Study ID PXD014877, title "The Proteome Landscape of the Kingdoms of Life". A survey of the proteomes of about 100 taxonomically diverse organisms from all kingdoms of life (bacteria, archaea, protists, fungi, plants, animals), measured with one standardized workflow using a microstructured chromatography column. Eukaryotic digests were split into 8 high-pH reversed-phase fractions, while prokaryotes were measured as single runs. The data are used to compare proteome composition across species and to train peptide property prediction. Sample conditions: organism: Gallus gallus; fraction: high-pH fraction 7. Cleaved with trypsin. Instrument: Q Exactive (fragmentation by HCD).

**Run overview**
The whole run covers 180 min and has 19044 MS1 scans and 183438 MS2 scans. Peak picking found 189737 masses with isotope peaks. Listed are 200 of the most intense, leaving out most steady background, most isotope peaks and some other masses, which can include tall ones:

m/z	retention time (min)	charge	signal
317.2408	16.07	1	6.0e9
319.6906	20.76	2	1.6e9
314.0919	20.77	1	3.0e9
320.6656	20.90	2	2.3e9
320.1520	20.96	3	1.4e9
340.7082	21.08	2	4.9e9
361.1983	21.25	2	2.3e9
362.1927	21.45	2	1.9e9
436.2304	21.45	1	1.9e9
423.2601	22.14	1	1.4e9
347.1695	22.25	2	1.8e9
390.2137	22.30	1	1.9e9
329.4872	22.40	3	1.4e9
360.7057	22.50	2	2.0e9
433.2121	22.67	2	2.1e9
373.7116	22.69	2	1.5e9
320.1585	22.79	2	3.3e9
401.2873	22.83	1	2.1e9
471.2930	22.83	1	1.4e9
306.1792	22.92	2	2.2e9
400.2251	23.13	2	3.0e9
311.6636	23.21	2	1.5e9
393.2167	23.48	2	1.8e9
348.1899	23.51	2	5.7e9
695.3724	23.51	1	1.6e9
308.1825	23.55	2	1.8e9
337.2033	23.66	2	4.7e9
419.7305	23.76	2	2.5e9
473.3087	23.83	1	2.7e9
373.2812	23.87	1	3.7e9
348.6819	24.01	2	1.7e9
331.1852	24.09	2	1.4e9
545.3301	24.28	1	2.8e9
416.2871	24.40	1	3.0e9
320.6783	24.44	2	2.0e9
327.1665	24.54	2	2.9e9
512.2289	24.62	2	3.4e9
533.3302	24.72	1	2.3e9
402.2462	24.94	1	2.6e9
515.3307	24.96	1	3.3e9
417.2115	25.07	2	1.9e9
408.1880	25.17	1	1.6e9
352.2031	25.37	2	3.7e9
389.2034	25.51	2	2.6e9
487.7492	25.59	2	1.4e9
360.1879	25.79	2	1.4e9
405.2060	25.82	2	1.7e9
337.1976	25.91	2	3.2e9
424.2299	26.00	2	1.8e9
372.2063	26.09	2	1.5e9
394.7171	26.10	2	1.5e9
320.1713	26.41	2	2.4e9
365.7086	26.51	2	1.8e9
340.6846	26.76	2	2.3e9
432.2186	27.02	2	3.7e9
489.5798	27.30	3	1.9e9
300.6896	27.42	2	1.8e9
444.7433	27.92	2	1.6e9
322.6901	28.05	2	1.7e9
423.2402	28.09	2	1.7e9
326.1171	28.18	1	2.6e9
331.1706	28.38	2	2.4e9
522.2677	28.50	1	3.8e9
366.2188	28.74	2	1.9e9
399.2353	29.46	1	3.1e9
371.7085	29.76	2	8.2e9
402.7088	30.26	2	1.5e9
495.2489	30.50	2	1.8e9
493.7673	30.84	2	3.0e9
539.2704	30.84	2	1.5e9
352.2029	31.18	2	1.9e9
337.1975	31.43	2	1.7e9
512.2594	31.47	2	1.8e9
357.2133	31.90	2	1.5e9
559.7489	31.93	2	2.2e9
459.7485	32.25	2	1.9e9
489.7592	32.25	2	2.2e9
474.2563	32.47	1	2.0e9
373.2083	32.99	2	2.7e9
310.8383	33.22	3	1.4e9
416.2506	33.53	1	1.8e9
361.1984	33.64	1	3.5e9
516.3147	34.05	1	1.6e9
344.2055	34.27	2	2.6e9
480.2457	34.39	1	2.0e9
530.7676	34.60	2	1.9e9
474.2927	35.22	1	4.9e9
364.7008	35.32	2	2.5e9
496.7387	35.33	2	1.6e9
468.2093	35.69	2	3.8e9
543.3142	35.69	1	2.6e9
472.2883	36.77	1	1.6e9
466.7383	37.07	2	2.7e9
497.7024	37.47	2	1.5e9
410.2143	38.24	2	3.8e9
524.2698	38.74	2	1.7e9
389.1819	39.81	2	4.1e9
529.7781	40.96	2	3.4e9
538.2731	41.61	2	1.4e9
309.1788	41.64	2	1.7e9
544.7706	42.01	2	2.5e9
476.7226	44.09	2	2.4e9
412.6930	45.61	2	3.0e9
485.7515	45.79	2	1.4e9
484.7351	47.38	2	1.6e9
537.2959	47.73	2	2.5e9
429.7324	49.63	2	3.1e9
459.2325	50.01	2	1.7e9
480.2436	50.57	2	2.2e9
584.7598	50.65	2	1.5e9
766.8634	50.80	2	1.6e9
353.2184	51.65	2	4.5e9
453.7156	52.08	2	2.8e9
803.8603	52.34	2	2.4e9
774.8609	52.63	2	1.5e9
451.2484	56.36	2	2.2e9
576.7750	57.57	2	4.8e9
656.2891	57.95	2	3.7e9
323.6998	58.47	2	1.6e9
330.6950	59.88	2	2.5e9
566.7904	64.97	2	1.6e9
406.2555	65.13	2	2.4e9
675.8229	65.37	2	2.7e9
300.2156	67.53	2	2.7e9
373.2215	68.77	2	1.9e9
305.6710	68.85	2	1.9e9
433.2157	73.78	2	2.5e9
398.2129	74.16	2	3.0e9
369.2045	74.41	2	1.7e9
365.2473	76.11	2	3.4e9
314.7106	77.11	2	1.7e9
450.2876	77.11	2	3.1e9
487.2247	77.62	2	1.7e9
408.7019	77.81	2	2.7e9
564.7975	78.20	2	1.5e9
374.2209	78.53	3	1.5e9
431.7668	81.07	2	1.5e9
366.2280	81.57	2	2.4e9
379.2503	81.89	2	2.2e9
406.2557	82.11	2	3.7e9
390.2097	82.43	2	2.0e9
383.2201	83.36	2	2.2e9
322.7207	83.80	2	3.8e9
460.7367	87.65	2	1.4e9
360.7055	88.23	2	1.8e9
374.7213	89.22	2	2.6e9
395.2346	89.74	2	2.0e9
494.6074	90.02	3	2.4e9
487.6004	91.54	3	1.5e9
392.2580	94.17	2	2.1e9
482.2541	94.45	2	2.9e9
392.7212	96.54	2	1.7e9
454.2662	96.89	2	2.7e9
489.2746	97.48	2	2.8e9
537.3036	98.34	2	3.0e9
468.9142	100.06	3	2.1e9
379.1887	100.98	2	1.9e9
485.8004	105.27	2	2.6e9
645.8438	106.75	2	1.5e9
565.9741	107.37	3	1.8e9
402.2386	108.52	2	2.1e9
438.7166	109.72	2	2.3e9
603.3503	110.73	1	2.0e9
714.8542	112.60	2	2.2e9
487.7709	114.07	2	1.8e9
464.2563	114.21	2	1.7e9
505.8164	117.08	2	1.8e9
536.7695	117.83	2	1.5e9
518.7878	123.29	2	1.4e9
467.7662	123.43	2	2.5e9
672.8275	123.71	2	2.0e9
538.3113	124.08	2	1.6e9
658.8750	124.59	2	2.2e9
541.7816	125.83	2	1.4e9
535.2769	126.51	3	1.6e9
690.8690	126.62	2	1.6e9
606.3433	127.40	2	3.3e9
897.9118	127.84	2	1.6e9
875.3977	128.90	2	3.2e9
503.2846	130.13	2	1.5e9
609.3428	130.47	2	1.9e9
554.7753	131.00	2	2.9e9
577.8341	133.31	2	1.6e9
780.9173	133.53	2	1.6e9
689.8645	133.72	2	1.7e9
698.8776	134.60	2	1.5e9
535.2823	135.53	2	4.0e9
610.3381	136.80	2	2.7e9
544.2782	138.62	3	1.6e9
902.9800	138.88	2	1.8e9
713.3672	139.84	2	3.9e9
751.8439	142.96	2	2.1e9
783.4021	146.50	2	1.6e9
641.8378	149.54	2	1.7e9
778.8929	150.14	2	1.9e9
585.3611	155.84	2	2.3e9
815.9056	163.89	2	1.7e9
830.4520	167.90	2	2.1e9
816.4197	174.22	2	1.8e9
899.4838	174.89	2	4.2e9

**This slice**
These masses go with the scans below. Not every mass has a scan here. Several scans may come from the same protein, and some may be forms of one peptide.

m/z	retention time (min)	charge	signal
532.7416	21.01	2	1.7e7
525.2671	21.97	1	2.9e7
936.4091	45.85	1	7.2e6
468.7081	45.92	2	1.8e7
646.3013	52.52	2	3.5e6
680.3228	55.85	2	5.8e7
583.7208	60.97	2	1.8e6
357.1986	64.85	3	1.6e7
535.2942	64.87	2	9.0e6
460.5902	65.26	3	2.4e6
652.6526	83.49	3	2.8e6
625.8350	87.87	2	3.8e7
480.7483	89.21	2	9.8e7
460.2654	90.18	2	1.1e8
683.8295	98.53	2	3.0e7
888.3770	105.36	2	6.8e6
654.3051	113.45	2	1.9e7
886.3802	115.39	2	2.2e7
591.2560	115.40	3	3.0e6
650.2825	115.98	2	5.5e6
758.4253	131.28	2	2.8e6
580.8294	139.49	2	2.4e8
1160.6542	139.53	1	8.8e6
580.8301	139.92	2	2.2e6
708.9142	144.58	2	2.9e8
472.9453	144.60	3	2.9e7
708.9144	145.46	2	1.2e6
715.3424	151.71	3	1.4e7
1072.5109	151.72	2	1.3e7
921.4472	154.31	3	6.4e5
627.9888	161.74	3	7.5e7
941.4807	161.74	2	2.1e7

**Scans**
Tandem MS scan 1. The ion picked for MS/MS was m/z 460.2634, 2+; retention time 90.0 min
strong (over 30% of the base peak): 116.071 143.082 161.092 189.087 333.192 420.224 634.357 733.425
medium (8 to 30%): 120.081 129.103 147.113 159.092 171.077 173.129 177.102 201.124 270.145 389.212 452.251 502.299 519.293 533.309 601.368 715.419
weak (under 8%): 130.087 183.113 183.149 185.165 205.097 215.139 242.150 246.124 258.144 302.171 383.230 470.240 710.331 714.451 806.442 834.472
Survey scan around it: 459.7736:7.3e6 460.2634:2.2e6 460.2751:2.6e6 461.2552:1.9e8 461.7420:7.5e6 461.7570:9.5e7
ID: LSSLPFQK
Posterior probability: 80%
Also possible: another sequence or form 20%
Source protein: Nuclear transport factor 2 (NUTF2, P61970, Homo sapiens), if the peptide is right
Peak identities:
173.13 a2
270.15 b3-H2O
147.11 y1
201.12 b2
519.29 y4
120.08 imm. F
129.10 y1-H2O
183.11 b2-H2O
130.09 y1-NH3
806.44 y7
258.14 y2-NH3
383.23 b4-H2O

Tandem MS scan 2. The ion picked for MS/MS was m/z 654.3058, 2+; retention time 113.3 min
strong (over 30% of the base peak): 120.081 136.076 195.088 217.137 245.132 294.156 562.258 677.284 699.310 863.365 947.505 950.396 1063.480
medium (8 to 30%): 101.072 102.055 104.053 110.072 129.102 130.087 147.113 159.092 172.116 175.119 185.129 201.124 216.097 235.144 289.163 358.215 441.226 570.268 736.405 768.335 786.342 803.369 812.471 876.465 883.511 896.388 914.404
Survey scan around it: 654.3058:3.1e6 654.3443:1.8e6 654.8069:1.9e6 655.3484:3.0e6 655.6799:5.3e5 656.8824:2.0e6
ID: MLLSWDSGENR
Posterior probability: 99%
Source protein: Family with sequence similarity 91 member A1 (FAM91A1, A0A8V0XT61)
Peak identities:
217.14 a2
950.40 y8
245.13 b2
1063.48 y9
677.28 y6
863.37 y7
562.26 y5
104.05 imm. M
175.12 y1
102.06 imm. E
358.22 b3
159.09 imm. W
201.12 LS internal
289.16 y2

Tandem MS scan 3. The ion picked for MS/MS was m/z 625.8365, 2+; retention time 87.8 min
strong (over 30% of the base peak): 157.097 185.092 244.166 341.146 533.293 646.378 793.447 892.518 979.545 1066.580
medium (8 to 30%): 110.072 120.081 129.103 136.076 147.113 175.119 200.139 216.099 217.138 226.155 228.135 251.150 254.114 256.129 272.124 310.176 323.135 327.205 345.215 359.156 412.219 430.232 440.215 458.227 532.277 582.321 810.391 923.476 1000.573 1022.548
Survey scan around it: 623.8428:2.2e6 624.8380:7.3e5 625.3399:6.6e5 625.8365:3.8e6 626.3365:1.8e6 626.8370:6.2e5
ID: SPSSVFISTTPK
Posterior probability: 99%
Source protein: Family with sequence similarity 91 member A1 (FAM91A1, A0A8V0XT61)
Peak identities:
793.45 y7
157.10 a2
185.09 b2
1066.58 y10
244.17 y2
533.29 y5
979.55 y9
341.15 b4-H2O
892.52 y8
646.38 y6
254.11 b3-H2O
440.22 b5-H2O
272.12 b3
582.32 y11^2
147.11 y1
120.08 imm. F
129.10 y1-H2O
327.21 y3-H2O
345.22 y3
458.23 b5
359.16 b4
430.23 a5
226.16 y2-H2O

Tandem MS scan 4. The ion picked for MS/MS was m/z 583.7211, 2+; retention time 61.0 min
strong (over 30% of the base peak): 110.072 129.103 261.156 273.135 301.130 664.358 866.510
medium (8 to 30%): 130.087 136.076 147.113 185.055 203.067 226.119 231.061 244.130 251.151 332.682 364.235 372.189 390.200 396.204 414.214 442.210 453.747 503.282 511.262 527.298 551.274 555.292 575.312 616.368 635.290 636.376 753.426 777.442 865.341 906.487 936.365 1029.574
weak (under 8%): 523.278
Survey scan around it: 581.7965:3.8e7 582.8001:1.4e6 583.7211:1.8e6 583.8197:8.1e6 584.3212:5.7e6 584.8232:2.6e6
ID: DDADDPMEMK
Posterior probability: 85%
Also possible: another sequence or form 15%
Source protein: Photolyase/cryptochrome alpha/beta domain-containing protein (LOC395100, A0A8V1A404)
Peak identities:
129.10 y1-H2O
635.29 y5
147.11 y1
231.06 b2
203.07 a2
130.09 y1-NH3
865.34 y7

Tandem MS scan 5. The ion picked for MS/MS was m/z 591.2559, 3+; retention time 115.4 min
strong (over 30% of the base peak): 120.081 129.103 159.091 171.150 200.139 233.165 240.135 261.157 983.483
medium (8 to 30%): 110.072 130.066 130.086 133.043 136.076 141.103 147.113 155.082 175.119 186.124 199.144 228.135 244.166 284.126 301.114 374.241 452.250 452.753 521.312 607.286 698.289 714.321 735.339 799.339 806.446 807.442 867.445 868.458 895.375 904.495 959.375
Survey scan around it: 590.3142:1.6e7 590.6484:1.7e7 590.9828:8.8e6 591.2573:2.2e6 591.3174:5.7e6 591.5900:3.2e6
ID: NINDAWVC[+57.0215]TNDM[+15.9949]FR
Posterior probability: 90%
Source protein: Nuclear transport factor 2 (NUTF2, P61970, Homo sapiens)
Peak identities:
120.08 imm. F
200.14 a2
159.09 imm. W
959.38 y7
133.04 imm. C(cam)
175.12 y1
895.38 y7-CH4SO
799.34 y6
698.29 y5
301.11 NDA internal
735.34 y6-CH4SO
714.32 b6
228.14 b2

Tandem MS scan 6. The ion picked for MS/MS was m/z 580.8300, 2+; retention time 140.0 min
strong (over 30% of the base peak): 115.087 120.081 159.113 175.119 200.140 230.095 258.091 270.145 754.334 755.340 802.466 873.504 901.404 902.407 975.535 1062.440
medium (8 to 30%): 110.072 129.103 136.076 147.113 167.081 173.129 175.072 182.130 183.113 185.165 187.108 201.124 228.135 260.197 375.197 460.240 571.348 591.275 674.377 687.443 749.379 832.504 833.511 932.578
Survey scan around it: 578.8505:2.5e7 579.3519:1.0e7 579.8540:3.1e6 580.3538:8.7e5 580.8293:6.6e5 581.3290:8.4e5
ID: SSIADINSLLK
Posterior probability: 99%
Source protein: Translocase of outer mitochondrial membrane 34 (TOMM34, A0A8V0ZKZ6)
Peak identities:
873.50 y8
802.47 y7
270.15 b3-H2O
147.11 y1
260.20 y2
129.10 y1-H2O
687.44 y6
175.07 b2

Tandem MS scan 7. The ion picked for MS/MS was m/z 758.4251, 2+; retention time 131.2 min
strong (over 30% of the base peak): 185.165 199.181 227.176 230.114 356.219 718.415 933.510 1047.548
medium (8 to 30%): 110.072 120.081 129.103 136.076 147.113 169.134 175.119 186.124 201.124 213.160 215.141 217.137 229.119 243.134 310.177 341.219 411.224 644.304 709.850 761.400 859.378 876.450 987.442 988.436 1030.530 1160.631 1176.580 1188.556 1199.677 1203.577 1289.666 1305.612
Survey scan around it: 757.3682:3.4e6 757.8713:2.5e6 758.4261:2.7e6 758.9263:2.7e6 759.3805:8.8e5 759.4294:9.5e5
ID: ILELNGGTPPLTYK
Posterior probability: 99%
Source protein: Photolyase/cryptochrome alpha/beta domain-containing protein (LOC395100, A0A8V1A404)
Peak identities:
718.42 y6
227.18 b2
199.18 a2
356.22 b3
1047.55 y10
933.51 y9
1160.63 y11
243.13 LE internal
1030.53 y10-NH3
215.14 LT internal
129.10 y1-H2O
411.22 y3
147.11 y1
136.08 imm. Y
1289.67 y12
310.18 y2

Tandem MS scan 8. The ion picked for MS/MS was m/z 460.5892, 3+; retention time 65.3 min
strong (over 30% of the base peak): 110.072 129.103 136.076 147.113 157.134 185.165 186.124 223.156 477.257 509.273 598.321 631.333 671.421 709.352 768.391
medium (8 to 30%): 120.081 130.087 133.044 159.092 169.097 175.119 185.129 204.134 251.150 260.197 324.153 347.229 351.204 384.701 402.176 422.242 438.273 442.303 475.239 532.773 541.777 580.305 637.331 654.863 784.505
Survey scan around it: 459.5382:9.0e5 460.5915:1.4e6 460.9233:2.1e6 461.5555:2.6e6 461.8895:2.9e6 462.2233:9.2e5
ID: ALLEK[+57.0215]HGVNWR
Posterior probability: 90%
Source protein: Translocase of outer mitochondrial membrane 34 (TOMM34, A0A8V0ZKZ6)
Peak identities:
157.13 a2
598.32 y9^2
110.07 imm. H
631.33 y5
768.39 y6
477.26 y7^2
175.12 y1
185.13 b2
541.78 y8^2
475.24 y3
654.86 y10^2
384.70 y6^2
532.77 y8-H2O^2
159.09 imm. W

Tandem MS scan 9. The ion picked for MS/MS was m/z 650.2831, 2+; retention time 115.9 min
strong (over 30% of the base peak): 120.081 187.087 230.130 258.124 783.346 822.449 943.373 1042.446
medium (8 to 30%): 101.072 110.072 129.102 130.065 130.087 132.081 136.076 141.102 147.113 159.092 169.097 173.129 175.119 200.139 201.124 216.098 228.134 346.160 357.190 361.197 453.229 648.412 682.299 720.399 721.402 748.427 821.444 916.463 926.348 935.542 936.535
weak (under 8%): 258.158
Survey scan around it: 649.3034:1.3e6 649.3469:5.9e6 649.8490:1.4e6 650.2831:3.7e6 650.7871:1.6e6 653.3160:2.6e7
ID: AWVC[+57.0215]TNDMFR
Posterior probability: 99%
Source protein: Nuclear transport factor 2 (NUTF2, P61970, Homo sapiens)
Peak identities:
258.12 b2
943.37 y7
1042.45 y8
120.08 imm. F
230.13 a2
783.35 y6
175.12 y1
453.23 y3
682.30 y5
159.09 imm. W
216.10 TN internal
926.35 y7-NH3
357.19 b3

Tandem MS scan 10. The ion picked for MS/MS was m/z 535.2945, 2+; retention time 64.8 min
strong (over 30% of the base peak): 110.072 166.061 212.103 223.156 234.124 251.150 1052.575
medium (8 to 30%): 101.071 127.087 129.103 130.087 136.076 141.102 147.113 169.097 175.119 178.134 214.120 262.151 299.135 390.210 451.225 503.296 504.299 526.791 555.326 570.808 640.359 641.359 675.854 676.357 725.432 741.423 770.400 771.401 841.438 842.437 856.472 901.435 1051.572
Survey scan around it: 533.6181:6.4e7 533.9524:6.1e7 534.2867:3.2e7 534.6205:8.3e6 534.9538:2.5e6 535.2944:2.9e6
ID: VNMGIHSALK
Posterior probability: 90%
Source protein: Family with sequence similarity 91 member A1 (FAM91A1, A0A8V0XT61)
Peak identities:
110.07 imm. H
725.43 y7
214.12 b2
856.47 y8
147.11 y1
129.10 y1-H2O
555.33 y5
130.09 y1-NH3

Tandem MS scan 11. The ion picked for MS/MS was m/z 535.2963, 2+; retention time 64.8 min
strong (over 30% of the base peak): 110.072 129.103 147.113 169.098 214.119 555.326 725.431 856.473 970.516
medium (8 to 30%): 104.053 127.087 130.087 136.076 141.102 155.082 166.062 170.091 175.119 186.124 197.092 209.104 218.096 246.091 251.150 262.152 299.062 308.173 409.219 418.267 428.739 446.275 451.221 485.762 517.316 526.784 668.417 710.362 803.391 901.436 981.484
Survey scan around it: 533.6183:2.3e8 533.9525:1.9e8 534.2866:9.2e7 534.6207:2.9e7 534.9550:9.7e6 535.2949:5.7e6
The same precursor as scan 10 and at about the same time. Shared peaks include scan 10's b2, y1, y5, y7 and y8.
ID: VNMGIHSALK
Posterior probability: 99%
Source protein: Family with sequence similarity 91 member A1 (FAM91A1, A0A8V0XT61)
Peak identities:
214.12 b2
725.43 y7
856.47 y8
110.07 imm. H
555.33 y5
147.11 y1
129.10 y1-H2O
970.52 y9
130.09 y1-NH3
418.27 y4
428.74 y8^2
197.09 b2-NH3
186.12 a2
251.15 IH internal
485.76 y9^2
218.10 NM-CO internal
526.78 precursor-NH3^2
668.42 y6
104.05 imm. M
409.22 IHSA internal
246.09 NM internal
308.17 GIH internal

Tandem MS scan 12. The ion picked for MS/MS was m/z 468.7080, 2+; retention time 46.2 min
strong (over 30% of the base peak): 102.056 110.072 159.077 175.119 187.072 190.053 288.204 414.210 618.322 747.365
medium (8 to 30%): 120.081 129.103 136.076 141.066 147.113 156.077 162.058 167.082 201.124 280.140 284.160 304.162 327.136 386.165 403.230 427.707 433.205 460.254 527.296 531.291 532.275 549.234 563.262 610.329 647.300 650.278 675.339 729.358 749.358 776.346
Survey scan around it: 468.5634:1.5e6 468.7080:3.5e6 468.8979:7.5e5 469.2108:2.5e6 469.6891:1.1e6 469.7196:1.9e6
ID: [+42.0106]-M[+15.9949]ESAGDLR
Posterior probability: 98%
Source protein: Translocase of outer mitochondrial membrane 34 (TOMM34, A0A8V0ZKZ6)
Peak identities:
190.05 b1
288.20 y2
747.37 y7
175.12 y1
102.06 imm. E
159.08 SA internal
618.32 y6
403.23 y3
531.29 y5
460.25 y4
729.36 y7-H2O
162.06 a1
141.07 SA-H2O internal
Another precursor seems to contribute: RAGELTEDEVER (3+), giving y2 304.16, b4 414.21, b5 527.30, y4 532.28, y5 647.30, y6 776.35

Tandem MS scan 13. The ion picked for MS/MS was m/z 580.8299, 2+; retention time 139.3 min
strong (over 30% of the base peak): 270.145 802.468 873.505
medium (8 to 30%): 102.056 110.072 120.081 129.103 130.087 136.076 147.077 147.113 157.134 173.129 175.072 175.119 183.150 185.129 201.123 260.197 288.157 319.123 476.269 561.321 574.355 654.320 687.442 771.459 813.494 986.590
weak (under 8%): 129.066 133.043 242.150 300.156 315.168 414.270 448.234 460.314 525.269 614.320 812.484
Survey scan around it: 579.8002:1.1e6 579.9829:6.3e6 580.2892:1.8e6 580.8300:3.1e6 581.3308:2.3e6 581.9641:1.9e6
Same precursor as scan 6. Recurring here: that scan's b2, y1, y2, y6, y7 and y8.
ID: SSIADINSLLK
Posterior probability: 99%
Source protein: Translocase of outer mitochondrial membrane 34 (TOMM34, A0A8V0ZKZ6)
Peak identities:
873.51 y8
802.47 y7
270.15 b3-H2O
687.44 y6
157.13 IA-CO internal
173.13 SI-CO internal
175.07 b2
147.11 y1
986.59 y9
147.08 a2
129.10 y1-H2O
574.36 y5
288.16 b3
201.12 SI internal
130.09 y1-NH3
185.13 IA internal
260.20 y2
300.16 IAD internal
460.31 y4
315.17 INS internal

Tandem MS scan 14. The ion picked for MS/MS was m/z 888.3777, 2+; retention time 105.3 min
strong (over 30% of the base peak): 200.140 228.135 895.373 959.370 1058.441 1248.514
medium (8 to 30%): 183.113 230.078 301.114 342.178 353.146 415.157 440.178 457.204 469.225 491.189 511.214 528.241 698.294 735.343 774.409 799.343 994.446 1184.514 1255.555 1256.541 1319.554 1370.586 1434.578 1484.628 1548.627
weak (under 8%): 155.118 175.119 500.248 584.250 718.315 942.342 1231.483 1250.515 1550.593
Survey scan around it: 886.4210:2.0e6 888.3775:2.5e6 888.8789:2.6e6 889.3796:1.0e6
Relative to scan 5, the neutral mass is about 3.99 Da heavier. Recurring here: that scan's b2, y1, y5, y6 and y7. Shifted by that mass: that scan's b6 to 718.32.
ID: NINDAW[+3.9949]VC[+57.0215]TNDM[+15.9949]FR
Posterior probability: 90%
Source protein: Nuclear transport factor 2 (NUTF2, P61970, Homo sapiens)
Peak identities:
200.14 a2
959.37 y7
1058.44 y8
228.14 b2
895.37 y7-CH4SO
1248.51 y9
994.45 y8-CH4SO
1184.51 y9-CH4SO
301.11 NDA internal
799.34 y6
230.08 ND internal
1548.63 y12
457.20 b4
1484.63 y12-CH4SO
1319.55 y10
528.24 b5
1255.56 y10-CH4SO
1434.58 y11
491.19 NDAW[+3.9949] internal
342.18 b3
469.23 y3
698.29 y5
735.34 y6-CH4SO
511.21 b5-NH3
1370.59 y11-CH4SO
440.18 b4-NH3
175.12 y1
584.25 y4
1231.48 y9-NH3
942.34 y7-NH3
718.32 b6
500.25 a5

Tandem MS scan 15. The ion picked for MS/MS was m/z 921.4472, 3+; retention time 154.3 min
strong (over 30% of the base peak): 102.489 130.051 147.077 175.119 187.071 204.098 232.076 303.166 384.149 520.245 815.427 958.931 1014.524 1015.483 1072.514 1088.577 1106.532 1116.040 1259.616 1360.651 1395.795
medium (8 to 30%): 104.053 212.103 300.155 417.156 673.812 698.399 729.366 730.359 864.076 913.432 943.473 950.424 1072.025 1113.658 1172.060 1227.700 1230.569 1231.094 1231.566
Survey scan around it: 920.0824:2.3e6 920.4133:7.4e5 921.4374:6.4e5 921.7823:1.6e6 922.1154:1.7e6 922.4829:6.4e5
ID: IQHSITAQDHQPTPDSC[+57.0215]IISMVVGQ
Posterior probability: 45%
Also possible: IQHSITAQDHQPTPDSC[+57.0215]ILSMVVGQ 45%
Source protein: Nuclear transport factor 2 (NUTF2, P61970, Homo sapiens)
Peak identities, assuming the first:
204.10 y2
1015.48 b18^2
147.08 y1
1106.53 b20-H2O^2
958.93 b17^2
303.17 y3
187.07 y2-NH3
1259.62 b11
130.05 y1-NH3
1172.06 b21-H2O^2
1072.03 b19^2
729.37 b13^2
1230.57 b22^2
950.42 b17-NH3^2
104.05 imm. M

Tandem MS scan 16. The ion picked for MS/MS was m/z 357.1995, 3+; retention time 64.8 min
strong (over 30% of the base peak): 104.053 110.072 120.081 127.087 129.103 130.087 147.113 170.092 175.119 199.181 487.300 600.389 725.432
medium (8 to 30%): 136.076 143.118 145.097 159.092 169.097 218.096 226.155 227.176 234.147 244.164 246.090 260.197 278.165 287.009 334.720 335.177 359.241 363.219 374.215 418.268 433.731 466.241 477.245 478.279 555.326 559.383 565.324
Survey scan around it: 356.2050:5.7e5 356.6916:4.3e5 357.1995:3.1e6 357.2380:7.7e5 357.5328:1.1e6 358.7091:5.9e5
The same neutral mass as scan 11, at another charge and at about the same time. The peaks in common include that scan's y1, y4, y5 and y7.
ID: VNMGIHSALK
Posterior probability: 99%
Source protein: Family with sequence similarity 91 member A1 (FAM91A1, A0A8V0XT61)
Peak identities:
110.07 imm. H
147.11 y1
129.10 y1-H2O
130.09 y1-NH3
725.43 y7
104.05 imm. M
555.33 y5
418.27 y4
477.25 y9-NH3^2
260.20 y2
363.22 y7^2
278.17 y5^2

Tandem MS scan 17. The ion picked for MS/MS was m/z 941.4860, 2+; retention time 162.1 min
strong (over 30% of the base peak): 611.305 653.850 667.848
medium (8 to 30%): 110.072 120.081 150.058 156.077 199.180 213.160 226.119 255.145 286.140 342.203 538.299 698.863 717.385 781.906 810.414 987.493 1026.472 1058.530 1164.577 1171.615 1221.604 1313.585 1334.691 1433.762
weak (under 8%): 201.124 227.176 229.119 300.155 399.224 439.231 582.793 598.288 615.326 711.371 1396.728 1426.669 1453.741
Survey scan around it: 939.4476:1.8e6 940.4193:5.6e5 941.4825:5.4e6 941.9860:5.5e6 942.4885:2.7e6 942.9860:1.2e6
ID: IIDSGPQLAGSLDFNVVH
Posterior probability: 99%
Source protein: Family with sequence similarity 91 member A1 (FAM91A1, A0A8V0XT61)
Peak identities:
1058.53 y10
987.49 y9
342.20 b3
156.08 y1
199.18 a2
110.07 imm. H
1171.62 y11
698.86 y13^2
120.08 imm. F
255.15 y2
227.18 b2
1396.73 y13
711.37 b7
615.33 y5
1453.74 y14

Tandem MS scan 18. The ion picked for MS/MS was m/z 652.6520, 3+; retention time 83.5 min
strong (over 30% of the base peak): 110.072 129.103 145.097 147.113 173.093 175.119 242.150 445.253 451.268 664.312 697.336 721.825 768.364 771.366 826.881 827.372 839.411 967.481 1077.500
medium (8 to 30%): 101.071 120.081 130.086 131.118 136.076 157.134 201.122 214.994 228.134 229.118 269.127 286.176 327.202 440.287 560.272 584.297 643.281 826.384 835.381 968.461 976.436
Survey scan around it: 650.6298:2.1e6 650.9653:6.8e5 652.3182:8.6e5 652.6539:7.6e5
ID: TALQVDC[+57.0215]SIQAAHDGVNR selected as M+1
Posterior probability: 99%
Source protein: Translocase of outer mitochondrial membrane 34 (TOMM34, A0A8V0ZKZ6)
Peak identities:
173.09 b2
721.83 y13^2
771.37 y14^2
145.10 a2
826.88 y15-NH3^2
839.41 y8
242.15 LQ internal
175.12 y1
967.48 y9
664.31 y12^2
697.34 y6
445.25 y4
768.36 y7
110.07 imm. H
835.38 y15^2
101.07 imm. Q
560.27 y5
228.13 QV internal
286.18 b3
201.12 SI internal
584.30 y11^2
826.38 y15-H2O^2

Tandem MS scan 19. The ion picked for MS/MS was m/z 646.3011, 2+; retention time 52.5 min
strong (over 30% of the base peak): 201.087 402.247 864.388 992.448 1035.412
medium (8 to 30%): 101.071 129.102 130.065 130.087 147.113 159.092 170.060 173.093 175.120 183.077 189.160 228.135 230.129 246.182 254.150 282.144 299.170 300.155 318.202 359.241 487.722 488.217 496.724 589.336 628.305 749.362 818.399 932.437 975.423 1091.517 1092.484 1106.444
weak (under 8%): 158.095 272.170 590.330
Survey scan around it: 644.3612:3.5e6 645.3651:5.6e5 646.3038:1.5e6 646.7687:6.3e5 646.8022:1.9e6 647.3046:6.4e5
ID: EAVQDC[+57.0215]TEALR
Posterior probability: 99%
Source protein: Translocase of outer mitochondrial membrane 34 (TOMM34, A0A8V0ZKZ6)
Peak identities:
864.39 y7
201.09 b2
992.45 y8
975.42 y8-NH3
175.12 y1
749.36 y6
589.34 y5
173.09 a2
487.72 y8-H2O^2
228.14 VQ internal
488.22 y8-NH3^2
101.07 imm. Q
282.14 b3-H2O
183.08 b2-H2O
359.24 y3
300.16 b3
1091.52 y9
496.72 y8^2
299.17 AVQ internal
158.10 y1-NH3

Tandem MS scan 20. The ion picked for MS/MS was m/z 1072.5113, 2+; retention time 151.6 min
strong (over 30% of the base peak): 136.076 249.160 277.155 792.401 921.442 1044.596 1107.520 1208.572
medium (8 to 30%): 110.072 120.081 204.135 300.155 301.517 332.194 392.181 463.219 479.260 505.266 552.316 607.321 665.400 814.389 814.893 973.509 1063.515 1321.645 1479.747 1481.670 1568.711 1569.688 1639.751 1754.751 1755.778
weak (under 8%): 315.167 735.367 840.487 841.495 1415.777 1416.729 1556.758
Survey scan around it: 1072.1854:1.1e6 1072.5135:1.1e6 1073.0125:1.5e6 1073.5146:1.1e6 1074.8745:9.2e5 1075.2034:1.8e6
ID: IYIDASC[+57.0215]LTWEGQQFQGK
Posterior probability: 99%
Source protein: Nuclear transport factor 2 (NUTF2, P61970, Homo sapiens)
Peak identities:
277.16 b2
792.40 y7
249.16 a2
1208.57 y10
1107.52 y9
921.44 y8
136.08 imm. Y
204.14 y2
1321.65 y11
1568.71 y13
300.16 IDA internal
1481.67 y12
392.18 YID internal
332.19 y3
479.26 y4
463.22 YIDA internal
1754.75 y15
1639.75 y14
607.32 y5
505.27 b4
1063.52 precursor-H2O^2
120.08 imm. F
315.17 y3-NH3
735.37 y6

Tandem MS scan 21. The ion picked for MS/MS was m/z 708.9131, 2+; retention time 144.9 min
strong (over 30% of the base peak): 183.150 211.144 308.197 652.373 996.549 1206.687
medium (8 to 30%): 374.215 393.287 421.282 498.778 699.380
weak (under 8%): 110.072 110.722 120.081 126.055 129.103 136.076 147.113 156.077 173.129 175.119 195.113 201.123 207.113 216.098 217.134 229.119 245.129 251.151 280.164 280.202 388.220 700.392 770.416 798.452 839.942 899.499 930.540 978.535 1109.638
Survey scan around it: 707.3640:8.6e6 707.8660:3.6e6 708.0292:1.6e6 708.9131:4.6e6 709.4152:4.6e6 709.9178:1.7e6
ID: LPPIPTVPIDAQR
Posterior probability: 99%
Source protein: Translocase of outer mitochondrial membrane 34 (TOMM34, A0A8V0ZKZ6)
Peak identities:
996.55 y9
652.37 y12^2
1206.69 y11
308.20 b3
183.15 a2
211.14 b2
699.38 y6
421.28 b4
393.29 a4
374.22 y3
498.78 y9^2
201.12 TV internal
175.12 y1
1109.64 y10
173.13 TV-CO internal
899.50 y8
280.20 a3
229.12 ID internal
195.11 PP internal
798.45 y7
978.54 y9-H2O

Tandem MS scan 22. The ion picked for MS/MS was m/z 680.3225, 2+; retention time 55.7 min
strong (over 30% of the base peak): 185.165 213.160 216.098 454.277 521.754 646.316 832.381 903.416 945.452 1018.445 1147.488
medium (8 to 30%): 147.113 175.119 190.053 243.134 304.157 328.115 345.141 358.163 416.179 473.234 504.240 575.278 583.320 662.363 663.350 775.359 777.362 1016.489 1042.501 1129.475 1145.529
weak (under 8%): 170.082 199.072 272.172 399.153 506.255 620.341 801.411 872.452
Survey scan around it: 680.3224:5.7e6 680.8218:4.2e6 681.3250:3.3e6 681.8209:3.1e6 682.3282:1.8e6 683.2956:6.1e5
ID: VLEDAGEAAAEER
Posterior probability: 99%
Source protein: Translocase of outer mitochondrial membrane 34 (TOMM34, A0A8V0ZKZ6)
Peak identities:
185.17 a2
1147.49 y11
832.38 y8
1018.45 y10
213.16 b2
646.32 y6
903.42 y9
575.28 y5
175.12 y1
504.24 y4
358.16 LED internal
775.36 y7
1129.48 y11-H2O
243.13 LE internal
416.18 y3-NH3

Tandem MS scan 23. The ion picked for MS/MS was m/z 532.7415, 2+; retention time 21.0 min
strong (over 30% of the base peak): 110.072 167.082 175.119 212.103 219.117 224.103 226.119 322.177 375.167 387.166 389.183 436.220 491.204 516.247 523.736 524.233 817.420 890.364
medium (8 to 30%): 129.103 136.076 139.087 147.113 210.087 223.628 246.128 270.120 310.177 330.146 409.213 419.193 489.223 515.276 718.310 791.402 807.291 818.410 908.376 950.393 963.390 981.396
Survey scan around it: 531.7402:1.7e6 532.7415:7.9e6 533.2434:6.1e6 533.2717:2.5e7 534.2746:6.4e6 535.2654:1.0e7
ID: no peptide assigned

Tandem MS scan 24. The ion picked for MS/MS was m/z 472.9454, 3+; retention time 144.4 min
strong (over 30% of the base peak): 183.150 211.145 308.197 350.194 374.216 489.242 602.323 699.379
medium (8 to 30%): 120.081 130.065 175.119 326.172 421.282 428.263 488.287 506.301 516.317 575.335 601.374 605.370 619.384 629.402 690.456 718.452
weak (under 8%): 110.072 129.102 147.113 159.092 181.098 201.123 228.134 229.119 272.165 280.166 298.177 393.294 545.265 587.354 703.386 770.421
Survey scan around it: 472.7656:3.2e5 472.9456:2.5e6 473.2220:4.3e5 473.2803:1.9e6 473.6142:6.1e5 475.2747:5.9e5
Same neutral mass as scan 21, in a different charge state and at about the same time. Shared peaks include that scan's b2, b3, b4, y1, y3 and y6.
ID: LPPIPTVPIDAQR
Posterior probability: 98%
Source protein: Translocase of outer mitochondrial membrane 34 (TOMM34, A0A8V0ZKZ6)
Peak identities:
699.38 y6
489.24 y4
350.19 y6^2
183.15 a2
308.20 b3
602.32 y5
374.22 y3
211.15 b2
601.37 b6-H2O
421.28 b4
718.45 b7
175.12 y1
619.38 b6
605.37 PPIPTV internal
326.17 PID internal
506.30 PPIPT internal
690.46 a7
280.17 PTV-H2O internal
201.12 TV internal
298.18 PTV internal
229.12 ID internal

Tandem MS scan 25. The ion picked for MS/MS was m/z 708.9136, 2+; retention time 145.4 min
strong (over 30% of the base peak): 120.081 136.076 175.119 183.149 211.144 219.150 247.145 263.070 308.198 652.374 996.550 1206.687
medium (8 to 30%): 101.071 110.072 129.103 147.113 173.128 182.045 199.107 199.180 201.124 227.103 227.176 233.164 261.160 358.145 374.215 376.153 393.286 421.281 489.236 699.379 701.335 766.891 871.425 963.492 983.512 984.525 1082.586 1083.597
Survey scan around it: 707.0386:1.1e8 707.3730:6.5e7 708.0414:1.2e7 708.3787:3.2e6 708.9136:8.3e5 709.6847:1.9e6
Same precursor as scan 21. Recurring here: scan 21's b3, b4, y1, y3, y6, y9, y11 and y12^2.
ID: LPPIPTVPIDAQR
Posterior probability: 99%
Source protein: Translocase of outer mitochondrial membrane 34 (TOMM34, A0A8V0ZKZ6)
Peak identities:
996.55 y9
652.37 y12^2
1206.69 y11
175.12 y1
183.15 a2
308.20 b3
211.14 b2
699.38 y6
421.28 b4
374.22 y3
393.29 a4
101.07 imm. Q

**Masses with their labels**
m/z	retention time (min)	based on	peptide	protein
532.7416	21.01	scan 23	not assigned	-
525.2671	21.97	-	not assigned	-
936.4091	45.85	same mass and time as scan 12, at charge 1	[+42.0106]-M[+15.9949]ESAGDLR	TOMM34
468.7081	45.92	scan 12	[+42.0106]-M[+15.9949]ESAGDLR	TOMM34
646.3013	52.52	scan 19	EAVQDC[+57.0215]TEALR	TOMM34
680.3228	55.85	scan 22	VLEDAGEAAAEER	TOMM34
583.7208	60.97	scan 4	DDADDPMEMK	Photolyase/cryptochrome alpha/beta domain-containing protein (A0A8V1A404)
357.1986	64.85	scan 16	VNMGIHSALK	FAM91A1
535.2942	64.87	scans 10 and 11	VNMGIHSALK	FAM91A1
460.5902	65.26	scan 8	ALLEK[+57.0215]HGVNWR	TOMM34
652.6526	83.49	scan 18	TALQVDC[+57.0215]SIQAAHDGVNR selected as M+1	TOMM34
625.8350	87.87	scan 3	SPSSVFISTTPK	FAM91A1
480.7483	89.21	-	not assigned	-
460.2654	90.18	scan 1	LSSLPFQK (uncertain)	NUTF2, if the peptide is right
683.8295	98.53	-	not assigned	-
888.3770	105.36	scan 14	NINDAW[+3.9949]VC[+57.0215]TNDM[+15.9949]FR	NUTF2
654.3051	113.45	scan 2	MLLSWDSGENR	FAM91A1
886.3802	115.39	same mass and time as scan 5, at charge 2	NINDAWVC[+57.0215]TNDM[+15.9949]FR	NUTF2
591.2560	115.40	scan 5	NINDAWVC[+57.0215]TNDM[+15.9949]FR	NUTF2
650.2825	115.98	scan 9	AWVC[+57.0215]TNDMFR	NUTF2
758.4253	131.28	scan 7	ILELNGGTPPLTYK	Photolyase/cryptochrome alpha/beta domain-containing protein (A0A8V1A404)
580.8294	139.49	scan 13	SSIADINSLLK	TOMM34
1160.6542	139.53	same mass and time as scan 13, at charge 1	SSIADINSLLK	TOMM34
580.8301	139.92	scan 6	SSIADINSLLK	TOMM34
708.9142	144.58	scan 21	LPPIPTVPIDAQR	TOMM34
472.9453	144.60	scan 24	LPPIPTVPIDAQR	TOMM34
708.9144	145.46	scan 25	LPPIPTVPIDAQR	TOMM34
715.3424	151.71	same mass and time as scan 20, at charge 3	IYIDASC[+57.0215]LTWEGQQFQGK	NUTF2
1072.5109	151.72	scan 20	IYIDASC[+57.0215]LTWEGQQFQGK	NUTF2
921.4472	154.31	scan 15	IQHSITAQDHQPTPDSC[+57.0215]IISMVVGQ (I or L uncertain)	NUTF2
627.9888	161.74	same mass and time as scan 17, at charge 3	IIDSGPQLAGSLDFNVVH	FAM91A1
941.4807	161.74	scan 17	IIDSGPQLAGSLDFNVVH	FAM91A1

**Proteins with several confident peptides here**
- Scans 2, 3, 10, 11, 16 and 17: 4 peptides of Family with sequence similarity 91 member A1 (FAM91A1, A0A8V0XT61). These scans cover residues 196-213, 329-339, 633-642 and 828-839 of its 843 residues.
- Scans 4 and 7: 2 peptides of Photolyase/cryptochrome alpha/beta domain-containing protein (LOC395100, A0A8V1A404). These scans cover residues 139-152 and 511-520 of its 542 residues.
- Scans 5, 9, 14, 15 and 20: 4 peptides of Nuclear transport factor 2 (NUTF2, P61970, Homo sapiens). These scans cover residues 32-49, 64-88 and 107-120 of its 127 residues. Scan 1 may belong here too.
- Scans 6, 8, 12, 13, 18, 19, 21, 22, 24 and 25: 7 peptides of Translocase of outer mitochondrial membrane 34 (TOMM34, A0A8V0ZKZ6). These scans cover residues 1-8, 33-45, 105-122, 126-136, 139-151, 236-246 and 270-280 of its 298 residues.